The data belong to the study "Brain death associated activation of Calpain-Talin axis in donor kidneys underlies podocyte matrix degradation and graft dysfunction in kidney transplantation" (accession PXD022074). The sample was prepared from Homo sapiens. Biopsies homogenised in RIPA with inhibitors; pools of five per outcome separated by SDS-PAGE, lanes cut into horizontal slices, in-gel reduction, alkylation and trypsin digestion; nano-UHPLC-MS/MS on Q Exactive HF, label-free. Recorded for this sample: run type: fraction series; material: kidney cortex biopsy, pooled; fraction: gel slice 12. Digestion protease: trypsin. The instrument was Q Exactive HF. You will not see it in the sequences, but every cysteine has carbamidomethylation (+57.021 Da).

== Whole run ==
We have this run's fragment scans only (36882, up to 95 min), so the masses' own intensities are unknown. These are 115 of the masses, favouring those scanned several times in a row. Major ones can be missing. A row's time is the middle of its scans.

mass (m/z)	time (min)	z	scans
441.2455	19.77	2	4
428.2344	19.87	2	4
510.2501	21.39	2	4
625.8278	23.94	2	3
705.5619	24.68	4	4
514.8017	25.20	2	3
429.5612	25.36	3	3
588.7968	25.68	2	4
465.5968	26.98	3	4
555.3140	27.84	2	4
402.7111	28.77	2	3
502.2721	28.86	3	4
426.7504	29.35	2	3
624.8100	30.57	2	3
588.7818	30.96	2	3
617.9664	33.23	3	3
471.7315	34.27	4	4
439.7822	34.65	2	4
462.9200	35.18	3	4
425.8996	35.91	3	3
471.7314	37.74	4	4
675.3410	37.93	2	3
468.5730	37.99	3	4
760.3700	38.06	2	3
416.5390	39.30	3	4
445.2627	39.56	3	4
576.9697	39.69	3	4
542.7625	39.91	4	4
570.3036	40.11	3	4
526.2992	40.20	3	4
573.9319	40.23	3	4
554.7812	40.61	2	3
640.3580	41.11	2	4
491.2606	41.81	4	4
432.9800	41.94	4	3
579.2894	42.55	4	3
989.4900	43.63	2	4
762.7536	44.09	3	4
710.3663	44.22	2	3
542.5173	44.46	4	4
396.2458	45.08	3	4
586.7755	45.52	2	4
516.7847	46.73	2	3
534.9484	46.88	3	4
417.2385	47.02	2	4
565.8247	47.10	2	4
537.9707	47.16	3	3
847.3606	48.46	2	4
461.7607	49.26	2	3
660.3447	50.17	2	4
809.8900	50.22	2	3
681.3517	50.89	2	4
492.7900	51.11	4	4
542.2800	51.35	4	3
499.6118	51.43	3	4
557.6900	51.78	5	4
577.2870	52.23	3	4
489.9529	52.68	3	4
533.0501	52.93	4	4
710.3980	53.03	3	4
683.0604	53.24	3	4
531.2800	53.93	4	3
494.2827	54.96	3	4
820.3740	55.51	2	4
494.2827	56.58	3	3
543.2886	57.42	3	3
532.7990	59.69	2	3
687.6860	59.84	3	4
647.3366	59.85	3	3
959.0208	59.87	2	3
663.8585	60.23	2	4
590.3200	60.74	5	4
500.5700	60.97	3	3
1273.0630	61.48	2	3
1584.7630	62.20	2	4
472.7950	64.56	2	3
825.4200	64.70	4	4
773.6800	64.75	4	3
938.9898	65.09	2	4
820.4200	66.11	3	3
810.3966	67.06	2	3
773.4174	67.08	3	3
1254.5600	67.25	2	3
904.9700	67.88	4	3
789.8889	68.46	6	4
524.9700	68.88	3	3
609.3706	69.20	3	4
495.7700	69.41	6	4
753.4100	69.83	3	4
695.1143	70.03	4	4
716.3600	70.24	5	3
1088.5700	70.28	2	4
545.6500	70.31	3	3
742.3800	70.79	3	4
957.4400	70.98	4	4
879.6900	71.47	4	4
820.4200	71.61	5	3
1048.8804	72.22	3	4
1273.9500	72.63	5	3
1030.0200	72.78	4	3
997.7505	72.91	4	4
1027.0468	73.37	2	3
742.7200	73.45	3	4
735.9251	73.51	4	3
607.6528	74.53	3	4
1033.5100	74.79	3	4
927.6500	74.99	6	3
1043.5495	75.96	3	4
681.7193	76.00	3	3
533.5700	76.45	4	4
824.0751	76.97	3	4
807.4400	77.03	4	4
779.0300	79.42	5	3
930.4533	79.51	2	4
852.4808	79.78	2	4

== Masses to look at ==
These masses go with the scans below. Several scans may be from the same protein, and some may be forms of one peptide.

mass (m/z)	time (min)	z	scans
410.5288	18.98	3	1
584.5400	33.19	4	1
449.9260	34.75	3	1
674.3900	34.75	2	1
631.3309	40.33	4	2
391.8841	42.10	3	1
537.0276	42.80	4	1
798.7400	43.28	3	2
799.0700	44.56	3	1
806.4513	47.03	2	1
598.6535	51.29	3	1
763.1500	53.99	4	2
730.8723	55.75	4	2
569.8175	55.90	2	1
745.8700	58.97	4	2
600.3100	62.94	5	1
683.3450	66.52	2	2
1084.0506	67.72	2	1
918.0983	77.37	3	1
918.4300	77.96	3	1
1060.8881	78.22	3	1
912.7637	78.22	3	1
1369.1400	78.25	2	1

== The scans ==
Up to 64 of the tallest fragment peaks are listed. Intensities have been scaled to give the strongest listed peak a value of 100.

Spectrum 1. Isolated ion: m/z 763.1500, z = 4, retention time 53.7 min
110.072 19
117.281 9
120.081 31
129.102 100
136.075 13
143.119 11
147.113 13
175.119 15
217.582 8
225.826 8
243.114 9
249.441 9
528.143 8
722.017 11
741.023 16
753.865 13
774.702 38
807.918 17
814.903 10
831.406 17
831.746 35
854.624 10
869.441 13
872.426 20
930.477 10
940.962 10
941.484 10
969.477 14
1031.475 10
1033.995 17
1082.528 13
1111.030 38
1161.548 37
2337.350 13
Fragment ions: 175.119: y1 +R, 807.918: y14^2, 872.426: y15^2 +E, 940.962: y16^2 +H, 969.477: y17^2 +G, 1033.995: y18^2 +E, 1082.528: y19^2 +P, 722.017: y19^3, 1111.030: y20^2 +G, 741.023: y20^3, 1161.548: y21^2 +T, 774.702: y21^3, 831.406: y23^3 +GI, 930.477: y26^3 +LAL, 941.484: y9-H2O, 243.114: b2-NH3, 110.072: imm H, 831.746: y23^3 isotope
Assignment: KMLALGITGPEGHELCRPEAVEAEATLR selected as M+1
Confidence: 0.90

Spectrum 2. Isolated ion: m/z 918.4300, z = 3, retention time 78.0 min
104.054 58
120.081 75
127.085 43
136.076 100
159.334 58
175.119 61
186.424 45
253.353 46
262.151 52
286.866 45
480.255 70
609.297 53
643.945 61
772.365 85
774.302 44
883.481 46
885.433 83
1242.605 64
Fragment ions: 175.119: y1 +R, 262.151: y2 +S, 480.255: y4 +AF, 609.297: y5 +E, 772.365: y6 +Y, 885.433: y7 +L, 1242.605: y10 +DLE, 104.054: imm M, 120.081: imm F, 136.076: imm Y
Assignment: M[Oxidation]FMAYKDLYMVTDLELYEAFSR selected as M+1
Confidence: 0.35
Not ruled out: MFMAYKDLYM[Oxidation]VTDLELYEAFSR selected as M+1 0.30; MFM[Oxidation]AYKDLYMVTDLELYEAFSR selected as M+1 0.25

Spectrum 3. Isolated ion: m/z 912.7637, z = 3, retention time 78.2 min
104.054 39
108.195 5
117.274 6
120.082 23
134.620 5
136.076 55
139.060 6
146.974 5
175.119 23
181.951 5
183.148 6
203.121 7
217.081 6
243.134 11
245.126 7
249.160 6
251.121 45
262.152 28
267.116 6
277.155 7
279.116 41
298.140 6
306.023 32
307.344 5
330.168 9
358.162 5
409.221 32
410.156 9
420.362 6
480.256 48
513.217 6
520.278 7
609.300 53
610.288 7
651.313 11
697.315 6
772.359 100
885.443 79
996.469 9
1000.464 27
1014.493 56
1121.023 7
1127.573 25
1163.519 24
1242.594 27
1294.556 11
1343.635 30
Fragment ions: 175.119: y1 +R, 262.152: y2 +S, 409.221: y3 +F, 480.256: y4 +A, 609.300: y5 +E, 885.443: y7 +LY, 1014.493: y8 +E, 1127.573: y9 +L, 1242.594: y10 +D, 1343.635: y11 +T, 279.116: b2 +MF, 410.156: b3 +M, 772.359: b6 +AYK, 1000.464: b8 +DL, 1163.519: b9 +Y, 1294.556: b10 +M, 697.315: b11^2 +V, 245.126: y2-NH3, 996.469: y8-H2O, 251.121: a2, 217.081: int TD, 243.134: int LE, 249.160: int LY-CO, 277.155: int LY, 330.168: int TDL, 358.162: int DLE, 513.217: int FMAY, 520.278: int YKDL, 104.054: imm M, 120.082: imm F, 136.076: imm Y
Assignment: MFMAYKDLYMVTDLELYEAFSR
Confidence: 0.99

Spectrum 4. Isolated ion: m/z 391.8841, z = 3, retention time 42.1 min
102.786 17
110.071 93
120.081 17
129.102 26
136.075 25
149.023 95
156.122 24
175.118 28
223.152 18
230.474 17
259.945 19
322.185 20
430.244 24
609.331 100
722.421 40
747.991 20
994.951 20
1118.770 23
Fragment ions: 175.118: y1 +R, 322.185: y2 +F, 609.331: y5 +SSL, 722.421: y6 +I, 430.244: y7^2 +H, 110.071: imm H, 120.081: imm F
Assignment: LSNHISSLFR
Confidence: 0.95

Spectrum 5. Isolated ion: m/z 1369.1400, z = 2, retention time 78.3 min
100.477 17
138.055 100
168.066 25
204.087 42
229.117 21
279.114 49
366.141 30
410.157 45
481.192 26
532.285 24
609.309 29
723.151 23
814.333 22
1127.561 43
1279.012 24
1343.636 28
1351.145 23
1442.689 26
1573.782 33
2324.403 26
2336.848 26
Fragment ions: 609.309: y5, 1127.561: y9, 1343.636: y11 +TD, 1442.689: y12 +V, 1573.782: y13 +M, 279.114: b2 +MF, 410.157: b3 +M, 481.192: b4 +A, 229.117: int DL
Assignment: MFMAYKDLYMVTDLELYEAFSR selected as M+1
Confidence: 0.90

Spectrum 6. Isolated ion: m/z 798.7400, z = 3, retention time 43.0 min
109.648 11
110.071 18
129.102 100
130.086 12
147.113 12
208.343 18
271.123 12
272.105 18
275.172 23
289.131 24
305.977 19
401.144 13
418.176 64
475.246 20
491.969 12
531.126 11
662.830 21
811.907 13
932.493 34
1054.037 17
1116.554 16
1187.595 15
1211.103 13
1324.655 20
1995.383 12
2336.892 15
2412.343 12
Fragment ions: 147.113: y1 +K, 275.172: y3 +GA, 475.246: y5 +AE, 1116.554: y11, 1187.595: y12 +A, 1324.655: y13 +H, 662.830: y13^2, 811.907: y16^2 +AQV, 932.493: y19^2 +GAI, 289.131: b2 +CK, 418.176: b3 +E, 129.102: y1-H2O, 130.086: y1-NH3, 271.123: b2-H2O, 272.105: b2-NH3, 401.144: b3-NH3, 110.071: imm H
Assignment: CKEIGAIAQVHAENGDLIAEGAK
Confidence: 0.90

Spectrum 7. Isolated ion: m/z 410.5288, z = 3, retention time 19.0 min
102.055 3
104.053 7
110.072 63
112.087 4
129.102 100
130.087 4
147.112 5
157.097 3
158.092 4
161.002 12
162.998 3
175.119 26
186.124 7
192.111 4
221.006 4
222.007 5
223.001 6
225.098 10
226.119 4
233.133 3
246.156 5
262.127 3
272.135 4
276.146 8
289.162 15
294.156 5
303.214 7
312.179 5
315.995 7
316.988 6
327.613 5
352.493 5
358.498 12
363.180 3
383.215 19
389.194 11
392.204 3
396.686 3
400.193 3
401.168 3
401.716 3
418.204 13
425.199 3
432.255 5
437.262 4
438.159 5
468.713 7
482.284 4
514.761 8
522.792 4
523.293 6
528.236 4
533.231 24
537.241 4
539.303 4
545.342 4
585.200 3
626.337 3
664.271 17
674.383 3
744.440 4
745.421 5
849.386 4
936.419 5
Fragment ions: 175.119: y1 +R, 289.162: y2 +N, 418.204: y3 +E, 533.231: y4 +D, 664.271: y5 +M, 396.686: y6^2 +K, 849.386: y7 +G, 425.199: y7^2, 936.419: y8 +S, 468.713: y8^2, 537.241: y9^2 +H, 358.498: y9^3, 157.097: b2 +GV, 294.156: b3 +H, 528.236: b10^2, 158.092: y1-NH3, 272.135: y2-NH3, 400.193: y3-H2O, 276.146: b3-H2O, 363.180: b4-H2O, 129.102: a2, 186.124: int GK, 225.098: int HS, 102.055: imm E, 104.053: imm M, 110.072: imm H, 112.087: imm R-NH3
Assignment: GVHSGKMDENR
Confidence: 0.99

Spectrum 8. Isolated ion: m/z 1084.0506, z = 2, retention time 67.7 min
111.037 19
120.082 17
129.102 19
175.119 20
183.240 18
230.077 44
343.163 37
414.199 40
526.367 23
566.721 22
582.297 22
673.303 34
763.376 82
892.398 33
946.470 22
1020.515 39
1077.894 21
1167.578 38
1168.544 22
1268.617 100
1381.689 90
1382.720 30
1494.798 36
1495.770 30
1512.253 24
Fragment ions: 175.119: y1 +R, 763.376: y7, 1020.515: y9 +KE, 1167.578: y10 +F, 1268.617: y11 +T, 1381.689: y12 +L, 1494.798: y13 +I, 230.077: b2 +DN, 343.163: b3 +I, 414.199: b4 +A, 673.303: b6 +CV, 120.082: imm F
Assignment: DNIACVILTFKEPFGTEGR
Confidence: 0.99

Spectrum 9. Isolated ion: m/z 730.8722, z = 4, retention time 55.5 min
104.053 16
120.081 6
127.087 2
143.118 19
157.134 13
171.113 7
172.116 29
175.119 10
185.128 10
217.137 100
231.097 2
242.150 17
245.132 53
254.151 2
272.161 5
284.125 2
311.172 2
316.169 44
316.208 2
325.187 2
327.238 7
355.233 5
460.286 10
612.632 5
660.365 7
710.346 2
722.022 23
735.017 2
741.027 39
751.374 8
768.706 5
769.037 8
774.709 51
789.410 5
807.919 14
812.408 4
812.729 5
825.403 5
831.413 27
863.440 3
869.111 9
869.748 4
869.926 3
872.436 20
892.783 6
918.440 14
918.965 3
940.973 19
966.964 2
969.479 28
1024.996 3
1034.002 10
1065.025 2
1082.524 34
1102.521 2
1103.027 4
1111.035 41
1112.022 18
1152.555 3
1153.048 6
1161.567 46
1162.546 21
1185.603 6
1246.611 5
Fragment ions: 175.119: y1 +R, 460.286: y4 +ATL, 660.365: y6 +AE, 789.410: y7 +E, 1185.603: y11, 751.374: y13^2 +CR, 807.919: y14^2 +L, 872.436: y15^2 +E, 940.973: y16^2 +H, 969.479: y17^2 +G, 1034.002: y18^2 +E, 1082.524: y19^2 +P, 722.022: y19^3, 1111.035: y20^2 +G, 741.027: y20^3, 1161.567: y21^2 +T, 774.709: y21^3, 812.408: y22^3 +I, 1246.611: y23^2 +G, 831.413: y23^3, 869.111: y24^3 +L, 892.783: y25^3 +A, 245.132: b2 +ML, 316.169: b3 +A, 863.440: y15-H2O^2, 1024.996: y18-H2O^2, 1102.521: y20-NH3^2, 1152.555: y21-H2O^2, 1153.048: y21-NH3^2, 217.137: a2, 143.118: int LG-CO, 157.134: int LA-CO, 171.113: int LG, 185.128: int LA, 242.150: int ALG, 254.151: int GIT-H2O, 272.161: int GIT, 284.125: int GPE, 355.233: int LALG, 104.053: imm M, 1103.027: y20-NH3^2 isotope
Assignment: MLALGITGPEGHELCRPEAVEAEATLR
Confidence: 0.99

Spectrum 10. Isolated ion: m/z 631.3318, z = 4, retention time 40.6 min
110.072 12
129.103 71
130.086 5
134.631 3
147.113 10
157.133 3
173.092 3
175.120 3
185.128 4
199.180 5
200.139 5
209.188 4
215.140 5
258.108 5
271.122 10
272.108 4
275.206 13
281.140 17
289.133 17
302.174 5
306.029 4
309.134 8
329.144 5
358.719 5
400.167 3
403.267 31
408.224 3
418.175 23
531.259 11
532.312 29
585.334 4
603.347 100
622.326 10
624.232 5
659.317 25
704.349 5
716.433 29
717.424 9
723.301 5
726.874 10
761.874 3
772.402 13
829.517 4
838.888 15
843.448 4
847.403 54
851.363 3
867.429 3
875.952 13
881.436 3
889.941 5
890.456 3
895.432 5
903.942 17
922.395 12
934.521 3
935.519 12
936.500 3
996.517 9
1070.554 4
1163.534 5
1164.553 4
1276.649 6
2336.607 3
Relative to scan 6, this peptide measures about 128.10 Da heavier. Recurring here: scan 6's b2, b3 and y1. Shifted by that mass, divided by the ion's charge: that scan's y3 to 403.267 (y4 here), y5 to 603.347 (y6 here), y13^2 to 726.874 (y14^2 here), y16^2 to 875.952 (y17^2 here).
Fragment ions: 147.113: y1 +K, 275.206: y2 +K, 403.267: y4 +GA, 532.312: y5 +E, 603.347: y6 +A, 302.174: y6^2, 716.433: y7 +I, 358.719: y7^2, 829.517: y8 +L, 726.874: y14^2, 875.952: y17^2 +AQV, 996.517: y20^2 +GAI, 289.133: b2 +CK, 418.175: b3 +E, 531.259: b4 +I, 659.317: b6 +GA, 772.402: b7 +I, 843.448: b8 +A, 1070.554: b10 +QV, 704.349: b13^2 +HAE, 847.403: b16^2 +NGD, 903.942: b17^2 +L, 129.103: y1-H2O, 130.086: y1-NH3, 585.334: y6-H2O, 271.122: b2-H2O, 272.108: b2-NH3, 400.167: b3-H2O, 838.888: b16-NH3^2, 895.432: b17-NH3^2, 157.133: int AI-CO, 185.128: int AI, 200.139: int AK, 258.108: int AEG, 329.144: int AEGA, 110.072: imm H
Assignment: CKEIGAIAQVHAENGDLIAEGAKK
Confidence: 0.99

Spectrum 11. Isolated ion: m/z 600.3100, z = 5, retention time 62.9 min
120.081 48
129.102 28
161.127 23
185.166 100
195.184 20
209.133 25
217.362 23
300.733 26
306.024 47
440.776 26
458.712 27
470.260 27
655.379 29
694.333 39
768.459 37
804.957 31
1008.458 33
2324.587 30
Fragment ions: 694.333: y6, 1008.458: y18^2, 470.260: b5, 655.379: b7 +GK, 768.459: b8 +L, 185.166: a2, 120.081: imm F
Assignment: VLDAAGKLVLPGGIDTHTHMQFPFMGSR selected as M+2
Confidence: 0.60

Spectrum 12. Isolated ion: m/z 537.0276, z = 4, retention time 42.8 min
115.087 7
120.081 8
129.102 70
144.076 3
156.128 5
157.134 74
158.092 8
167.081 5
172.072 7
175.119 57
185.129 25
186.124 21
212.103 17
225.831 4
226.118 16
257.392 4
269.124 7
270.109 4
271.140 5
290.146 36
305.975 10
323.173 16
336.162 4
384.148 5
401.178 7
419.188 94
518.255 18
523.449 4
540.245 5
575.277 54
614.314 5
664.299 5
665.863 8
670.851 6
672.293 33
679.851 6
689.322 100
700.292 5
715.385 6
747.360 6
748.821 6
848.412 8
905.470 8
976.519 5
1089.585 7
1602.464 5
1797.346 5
Fragment ions: 175.119: y1 +R, 290.146: y2 +D, 419.188: y3 +E, 518.255: y4 +V, 575.277: y5 +G, 689.322: y6 +N, 185.129: b2 +AL, 747.360: b7, 848.412: b8 +T, 976.519: b9 +K, 1089.585: b10 +I, 158.092: y1-NH3, 401.178: y3-H2O, 672.293: y6-NH3, 336.162: y6-H2O^2, 670.851: b13-NH3^2, 157.134: a2, 144.076: int NG-CO, 172.072: int NG, 186.124: int GK, 212.103: int PN, 269.124: int PNG, 271.140: int NGV, 120.081: imm F
Assignment: ALGKDDFTKIPNGVNGVEDR
Confidence: 0.99

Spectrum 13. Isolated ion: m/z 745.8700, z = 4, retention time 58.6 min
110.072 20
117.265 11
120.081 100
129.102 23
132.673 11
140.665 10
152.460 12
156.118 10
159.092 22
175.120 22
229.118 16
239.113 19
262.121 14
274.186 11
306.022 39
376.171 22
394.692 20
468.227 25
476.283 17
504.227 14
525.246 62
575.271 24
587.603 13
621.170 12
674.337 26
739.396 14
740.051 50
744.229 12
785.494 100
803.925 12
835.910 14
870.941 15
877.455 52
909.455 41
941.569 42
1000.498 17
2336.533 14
Fragment ions: 175.120: y1 +R, 476.283: y4 +TIS, 785.494: y7 +PLV, 941.569: y9 +GV, 835.910: y15^2, 909.455: y16^2 +F, 239.113: b2 +TH, 376.171: b3 +H, 504.227: b4 +Q, 575.271: b5 +A, 674.337: b6 +V, 394.692: b7^2 +N, 468.227: b8^2 +F, 525.246: b9^2 +N, 803.925: y15-CH4SO^2, 877.455: y16-CH4SO^2, 110.072: imm H, 120.081: imm F
Assignment: THHQAVNFNIFEGM[Oxidation]VCHGVPLVTISR selected as M+1
Confidence: 0.95

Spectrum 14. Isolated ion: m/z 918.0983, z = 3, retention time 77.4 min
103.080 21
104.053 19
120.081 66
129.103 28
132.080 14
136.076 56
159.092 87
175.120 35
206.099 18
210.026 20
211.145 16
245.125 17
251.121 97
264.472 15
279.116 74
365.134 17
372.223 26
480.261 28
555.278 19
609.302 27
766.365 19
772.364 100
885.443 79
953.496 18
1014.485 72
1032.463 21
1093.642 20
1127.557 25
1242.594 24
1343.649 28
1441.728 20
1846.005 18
Compared with scan 3, this peptide measures about 16.00 Da heavier. Shared peaks include scan 3's y1, y4, y5, y7, y8, y9, y10 and y11.
Fragment ions: 175.120: y1 +R, 480.261: y4 +AFS, 609.302: y5 +E, 885.443: y7 +LY, 1014.485: y8 +E, 1127.557: y9 +L, 1242.594: y10 +D, 1343.649: y11 +T, 279.116: b2 +MF, 772.364: b6, 245.125: y2-NH3, 555.278: y9-H2O^2, 251.121: a2, 104.053: imm M, 120.081: imm F, 136.076: imm Y
Assignment: MFMAYKDLYM[Oxidation]VTDLELYEAFSR
Confidence: 0.70
Not ruled out: MFM[Oxidation]AYKDLYMVTDLELYEAFSR 0.20

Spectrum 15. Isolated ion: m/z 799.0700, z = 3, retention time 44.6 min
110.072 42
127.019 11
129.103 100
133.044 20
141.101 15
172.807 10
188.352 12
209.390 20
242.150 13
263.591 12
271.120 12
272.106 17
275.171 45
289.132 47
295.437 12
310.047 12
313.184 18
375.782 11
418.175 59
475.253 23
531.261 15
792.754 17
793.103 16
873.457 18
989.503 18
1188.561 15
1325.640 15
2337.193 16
Against scan 6, the neutral mass is about 0.99 Da heavier. Recurring here: scan 6's b2, b3, y3 and y5. Shifted by that mass: that scan's y12 to 1188.561, y13 to 1325.640.
Fragment ions: 275.171: y3 +GAK, 475.253: y5 +AE, 873.457: y9, 1188.561: y12 +AEN[Deamidated], 1325.640: y13 +H, 989.503: y20^2, 289.132: b2 +CK, 418.175: b3 +E, 531.261: b4 +I, 129.103: y1-H2O, 271.120: b2-H2O, 272.106: b2-NH3, 133.044: a1, 242.150: int IGA, 313.184: int IAQ, 110.072: imm H
Assignment: CKEIGAIAQVHAEN[Deamidated]GDLIAEGAK
Confidence: 0.85

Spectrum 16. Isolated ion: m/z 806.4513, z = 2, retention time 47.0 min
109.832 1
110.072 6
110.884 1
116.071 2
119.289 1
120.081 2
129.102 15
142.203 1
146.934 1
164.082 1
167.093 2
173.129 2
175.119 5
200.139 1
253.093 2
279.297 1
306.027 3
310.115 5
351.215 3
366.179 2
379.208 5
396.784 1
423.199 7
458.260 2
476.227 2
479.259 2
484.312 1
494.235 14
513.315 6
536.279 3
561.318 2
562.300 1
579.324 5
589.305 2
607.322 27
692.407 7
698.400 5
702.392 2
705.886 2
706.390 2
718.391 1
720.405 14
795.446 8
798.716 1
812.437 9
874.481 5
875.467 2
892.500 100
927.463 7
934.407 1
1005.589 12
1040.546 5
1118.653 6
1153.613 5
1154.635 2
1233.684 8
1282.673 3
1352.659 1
Fragment ions: 175.119: y1 +R, 513.315: y5, 698.400: y8 +GGA, 795.446: y9 +P, 892.500: y10 +P, 1005.589: y11 +L, 1118.653: y12 +L, 1233.684: y13 +D, 379.208: b4, 494.235: b5 +D, 607.322: b6 +L, 720.405: b7 +L, 875.467: y10-NH3, 705.886: y15-NH3^2, 476.227: b5-H2O, 589.305: b6-H2O, 702.392: b7-H2O, 351.215: a4, 579.324: a6, 692.407: a7, 253.093: int HD, 310.115: int GHD, 366.179: int HDL, 423.199: int LGHD, 479.259: int HDLL, 110.072: imm H, 706.390: y15-NH3^2 isotope
Assignment: ALGHDLLPPGGAPAGLR
Confidence: 0.99
Probable co-eluting peptide: TVKELLDGGANPLQR [z=2] - 458.260: b4, 812.437: y8, 927.463: y9, 1040.546: y10, 1282.673: y12

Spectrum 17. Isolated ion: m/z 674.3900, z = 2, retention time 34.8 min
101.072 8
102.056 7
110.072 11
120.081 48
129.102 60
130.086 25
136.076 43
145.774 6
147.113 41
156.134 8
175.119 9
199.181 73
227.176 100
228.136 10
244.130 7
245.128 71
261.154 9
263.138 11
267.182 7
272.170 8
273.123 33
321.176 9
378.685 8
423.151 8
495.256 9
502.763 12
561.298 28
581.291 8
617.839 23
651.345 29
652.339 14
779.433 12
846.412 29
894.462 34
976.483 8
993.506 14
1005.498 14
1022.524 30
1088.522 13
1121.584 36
Fragment ions: 147.113: y1 +K, 495.256: y4 +NSF, 651.345: y6 +GV, 779.433: y7 +K, 894.462: y8 +D, 1022.524: y9 +Q, 1121.584: y10 +V, 561.298: y10^2, 617.839: y11^2 +L, 227.176: b2 +IL, 129.102: y1-H2O, 130.086: y1-NH3, 1005.498: y9-NH3, 502.763: y9-H2O^2, 199.181: a2, 244.130: int DK, 101.072: imm Q, 120.081: imm F
Assignment: ILVQDKGVNSFK
Confidence: 0.90

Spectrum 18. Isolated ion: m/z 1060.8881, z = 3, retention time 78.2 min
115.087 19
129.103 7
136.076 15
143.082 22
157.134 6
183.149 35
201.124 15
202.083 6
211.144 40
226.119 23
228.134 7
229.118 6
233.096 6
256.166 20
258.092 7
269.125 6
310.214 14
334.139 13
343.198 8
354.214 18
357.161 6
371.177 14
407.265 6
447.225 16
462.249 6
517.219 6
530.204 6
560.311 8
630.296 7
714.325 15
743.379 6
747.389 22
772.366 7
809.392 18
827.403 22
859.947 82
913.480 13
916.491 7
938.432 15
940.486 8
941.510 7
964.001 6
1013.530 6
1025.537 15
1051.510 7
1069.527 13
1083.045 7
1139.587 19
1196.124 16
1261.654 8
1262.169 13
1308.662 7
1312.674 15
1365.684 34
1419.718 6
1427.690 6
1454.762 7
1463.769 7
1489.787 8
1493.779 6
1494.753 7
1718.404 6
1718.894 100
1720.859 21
Fragment ions: 462.249: y3 +TWR, 809.392: y6 +AFE, 938.432: y7 +E, 1051.510: y8 +I, 1308.662: y11 +GSL, 1365.684: y12 +G, 1493.779: y13 +K, 747.389: y13^2, 1718.894: y15 +PQ, 859.947: y15^2, 916.491: y16^2 +I, 1025.537: y18^2 +FA, 1083.045: y19^2 +D, 1139.587: y20^2 +I, 1196.124: y21^2 +I, 1261.654: y22^2 +M, 1419.718: y26^2, 1013.530: y28^3 +LS, 143.082: b2 +AA, 256.166: b3 +L, 343.198: b4 +S, 772.366: b9-H2O, 1494.753: b29-H2O^2, 115.087: a2, 183.149: int IP-CO, 201.124: int LS, 202.083: int SGG, 211.144: int IP, 226.119: int PQ, 229.118: int ID, 233.096: int TM, 334.139: int DFA, 354.214: int PQK, 447.225: int TTMI
Assignment: AALSGGTTMIIDFAIPQKGGSLIEAFETWR
Confidence: 0.99

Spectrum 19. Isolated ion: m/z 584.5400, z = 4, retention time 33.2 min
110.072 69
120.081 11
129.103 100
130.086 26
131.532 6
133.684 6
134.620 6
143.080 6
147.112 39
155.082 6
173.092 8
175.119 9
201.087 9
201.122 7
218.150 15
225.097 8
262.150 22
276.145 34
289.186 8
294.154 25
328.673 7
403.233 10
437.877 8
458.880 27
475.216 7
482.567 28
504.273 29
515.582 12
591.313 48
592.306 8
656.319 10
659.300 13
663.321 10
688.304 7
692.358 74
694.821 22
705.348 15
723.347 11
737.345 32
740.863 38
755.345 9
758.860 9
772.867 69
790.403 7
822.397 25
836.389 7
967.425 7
Fragment ions: 147.112: y1 +K, 218.150: y2 +A, 289.186: y3 +A, 403.233: y4 +N, 504.273: y5 +T, 591.313: y6 +S, 692.358: y7 +T, 294.154: b3 +GVH, 458.880: b12^3, 737.345: b13^2 +V, 772.867: b14^2 +A, 515.582: b14^3, 822.397: b15^2 +V, 130.086: y1-NH3, 201.122: y2-NH3, 276.145: b3-H2O, 129.103: a2, 143.080: int AA, 225.097: int HS, 110.072: imm H, 120.081: imm F
Assignment: GVHSGKM[Oxidation]DENRFVAVTSTNAAK
Confidence: 0.99

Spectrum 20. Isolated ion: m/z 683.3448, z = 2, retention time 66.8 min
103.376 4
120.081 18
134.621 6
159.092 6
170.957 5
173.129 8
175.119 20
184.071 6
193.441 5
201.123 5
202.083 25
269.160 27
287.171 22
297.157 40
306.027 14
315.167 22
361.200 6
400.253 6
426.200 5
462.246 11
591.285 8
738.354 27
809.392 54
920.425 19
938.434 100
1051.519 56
Relative to scan 18, the neutral mass is about 1814.97 Da lighter. The peaks in common include that scan's y3, y6, y7 and y8.
Fragment ions: 175.119: y1 +R, 361.200: y2 +W, 462.246: y3 +T, 591.285: y4 +E, 738.354: y5 +F, 809.392: y6 +A, 938.434: y7 +E, 1051.519: y8 +I, 202.083: b3 +GGS, 315.167: b4 +L, 920.425: y7-H2O, 184.071: b3-H2O, 297.157: b4-H2O, 287.171: a4, 173.129: int SL-CO, 201.123: int SL, 120.081: imm F, 159.092: imm W
Assignment: GGSLIEAFETWR
Confidence: 0.99

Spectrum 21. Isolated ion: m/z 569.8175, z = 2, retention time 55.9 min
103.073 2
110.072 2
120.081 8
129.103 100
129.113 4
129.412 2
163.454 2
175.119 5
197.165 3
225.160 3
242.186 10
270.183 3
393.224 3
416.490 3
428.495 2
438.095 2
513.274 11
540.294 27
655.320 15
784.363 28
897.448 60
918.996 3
Fragment ions: 175.119: y1 +R, 393.224: y3 +FA, 540.294: y4 +F, 655.320: y5 +D, 784.363: y6 +E, 897.448: y7 +L, 513.274: y8^2 +K, 242.186: b2 +LK, 225.160: b2-NH3, 120.081: imm F, 129.113: imm R
Assignment: LKLEDFFAR
Confidence: 0.99

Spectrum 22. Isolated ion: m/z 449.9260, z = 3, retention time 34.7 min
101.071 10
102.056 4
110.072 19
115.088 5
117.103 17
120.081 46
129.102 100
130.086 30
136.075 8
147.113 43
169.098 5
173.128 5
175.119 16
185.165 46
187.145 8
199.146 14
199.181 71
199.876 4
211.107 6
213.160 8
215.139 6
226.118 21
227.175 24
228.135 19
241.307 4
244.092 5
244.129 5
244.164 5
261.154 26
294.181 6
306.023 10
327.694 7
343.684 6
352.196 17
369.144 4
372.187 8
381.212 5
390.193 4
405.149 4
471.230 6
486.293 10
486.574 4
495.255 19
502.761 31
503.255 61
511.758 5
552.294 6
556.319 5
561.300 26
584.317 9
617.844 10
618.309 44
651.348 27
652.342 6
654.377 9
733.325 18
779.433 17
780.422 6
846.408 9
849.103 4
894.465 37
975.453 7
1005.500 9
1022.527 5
The same neutral mass as scan 17, at another charge and at about the same time. The peaks in common include scan 17's y1, y4, y6, y7, y8, y9, y10^2 and y11^2.
Fragment ions: 147.113: y1 +K, 294.181: y2 +F, 381.212: y3 +S, 495.255: y4 +N, 651.348: y6 +GV, 779.433: y7 +K, 894.465: y8 +D, 1022.527: y9 +Q, 561.300: y10^2 +V, 617.844: y11^2 +L, 227.175: b2 +IL, 129.102: y1-H2O, 130.086: y1-NH3, 1005.500: y9-NH3, 502.761: y9-H2O^2, 503.255: y9-NH3^2, 199.181: a2, 185.165: int LV-CO, 213.160: int LV, 228.135: int VQ, 244.092: int QD, 244.129: int DK, 372.187: int QDK, 101.071: imm Q, 120.081: imm F
Assignment: ILVQDKGVNSFK
Confidence: 0.99

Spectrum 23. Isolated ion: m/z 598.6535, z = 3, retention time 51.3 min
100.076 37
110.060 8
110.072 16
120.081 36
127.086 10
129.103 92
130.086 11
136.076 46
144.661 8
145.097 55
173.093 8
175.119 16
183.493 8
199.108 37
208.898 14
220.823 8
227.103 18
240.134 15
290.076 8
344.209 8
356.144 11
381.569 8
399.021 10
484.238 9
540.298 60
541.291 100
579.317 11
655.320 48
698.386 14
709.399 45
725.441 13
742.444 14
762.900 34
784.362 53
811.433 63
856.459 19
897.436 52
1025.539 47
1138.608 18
Against scan 21, this peptide measures about 655.32 Da heavier. Recurring here: that scan's y1, y4, y5, y6 and y7.
Fragment ions: 175.119: y1 +R, 540.298: y4 +FFA, 655.320: y5 +D, 784.362: y6 +E, 897.436: y7 +L, 1025.539: y8 +K, 698.386: y11^2 +EKL, 762.900: y12^2 +E, 811.433: y13^2 +P, 541.291: y13^3, 173.093: b2 +AT, 145.097: a2, 199.108: int TP, 227.103: int PE, 356.144: int PEE, 484.238: int PEEK, 120.081: imm F
Assignment: ATPEEKLKLEDFFAR
Confidence: 0.99

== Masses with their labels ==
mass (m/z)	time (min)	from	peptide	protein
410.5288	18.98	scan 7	GVHSGKMDENR	DPYS
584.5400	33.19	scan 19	GVHSGKM[Oxidation]DENRFVAVTSTNAAK	DPYS
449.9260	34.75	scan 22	ILVQDKGVNSFK	DPYS
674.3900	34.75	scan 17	ILVQDKGVNSFK	DPYS
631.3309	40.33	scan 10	CKEIGAIAQVHAENGDLIAEGAKK	DPYS
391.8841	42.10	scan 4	LSNHISSLFR	G6PD
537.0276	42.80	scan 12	ALGKDDFTKIPNGVNGVEDR	DPYS
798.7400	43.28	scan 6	CKEIGAIAQVHAENGDLIAEGAK	DPYS
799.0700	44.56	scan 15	CKEIGAIAQVHAEN[Deamidated]GDLIAEGAK	DPYS
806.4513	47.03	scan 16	ALGHDLLPPGGAPAGLR	DPYS
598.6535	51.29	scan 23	ATPEEKLKLEDFFAR	G6PD
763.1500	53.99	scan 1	KMLALGITGPEGHELCRPEAVEAEATLR selected as M+1	DPYS
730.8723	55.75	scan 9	MLALGITGPEGHELCRPEAVEAEATLR	DPYS
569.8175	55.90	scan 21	LKLEDFFAR	G6PD
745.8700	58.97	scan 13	THHQAVNFNIFEGM[Oxidation]VCHGVPLVTISR selected as M+1	DPYS
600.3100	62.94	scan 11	VLDAAGKLVLPGGIDTHTHMQFPFMGSR selected as M+2 (uncertain)	DPYS, if the peptide is right
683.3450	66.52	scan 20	GGSLIEAFETWR	DPYS
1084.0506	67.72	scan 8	DNIACVILTFKEPFGTEGR	G6PD
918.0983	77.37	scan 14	MFMAYKDLYM[Oxidation]VTDLELYEAFSR (site uncertain)	DPYS
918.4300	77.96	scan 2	M[Oxidation]FMAYKDLYMVTDLELYEAFSR selected as M+1 (site uncertain)	DPYS
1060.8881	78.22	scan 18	AALSGGTTMIIDFAIPQKGGSLIEAFETWR	DPYS
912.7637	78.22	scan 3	MFMAYKDLYMVTDLELYEAFSR	DPYS
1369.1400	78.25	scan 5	MFMAYKDLYMVTDLELYEAFSR selected as M+1	DPYS

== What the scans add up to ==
- Scans 1, 2, 3, 5, 6, 7, 9, 10, 12, 13, 14, 15, 16, 17, 18, 19, 20 and 22: 13 peptides of Dihydropyrimidinase (DPYS, Q14117). These scans cover residues 34-50, 89-118, 148-232, 336-355, 363-384 and 418-443 of its 519 residues. Scan 11 may belong here too.
- Scans 4, 8, 21 and 23: 4 peptides of Glucose-6-phosphate 1-dehydrogenase (G6PD, P11413). These scans cover residues 90-104, 183-192 and 228-246 of its 515 residues.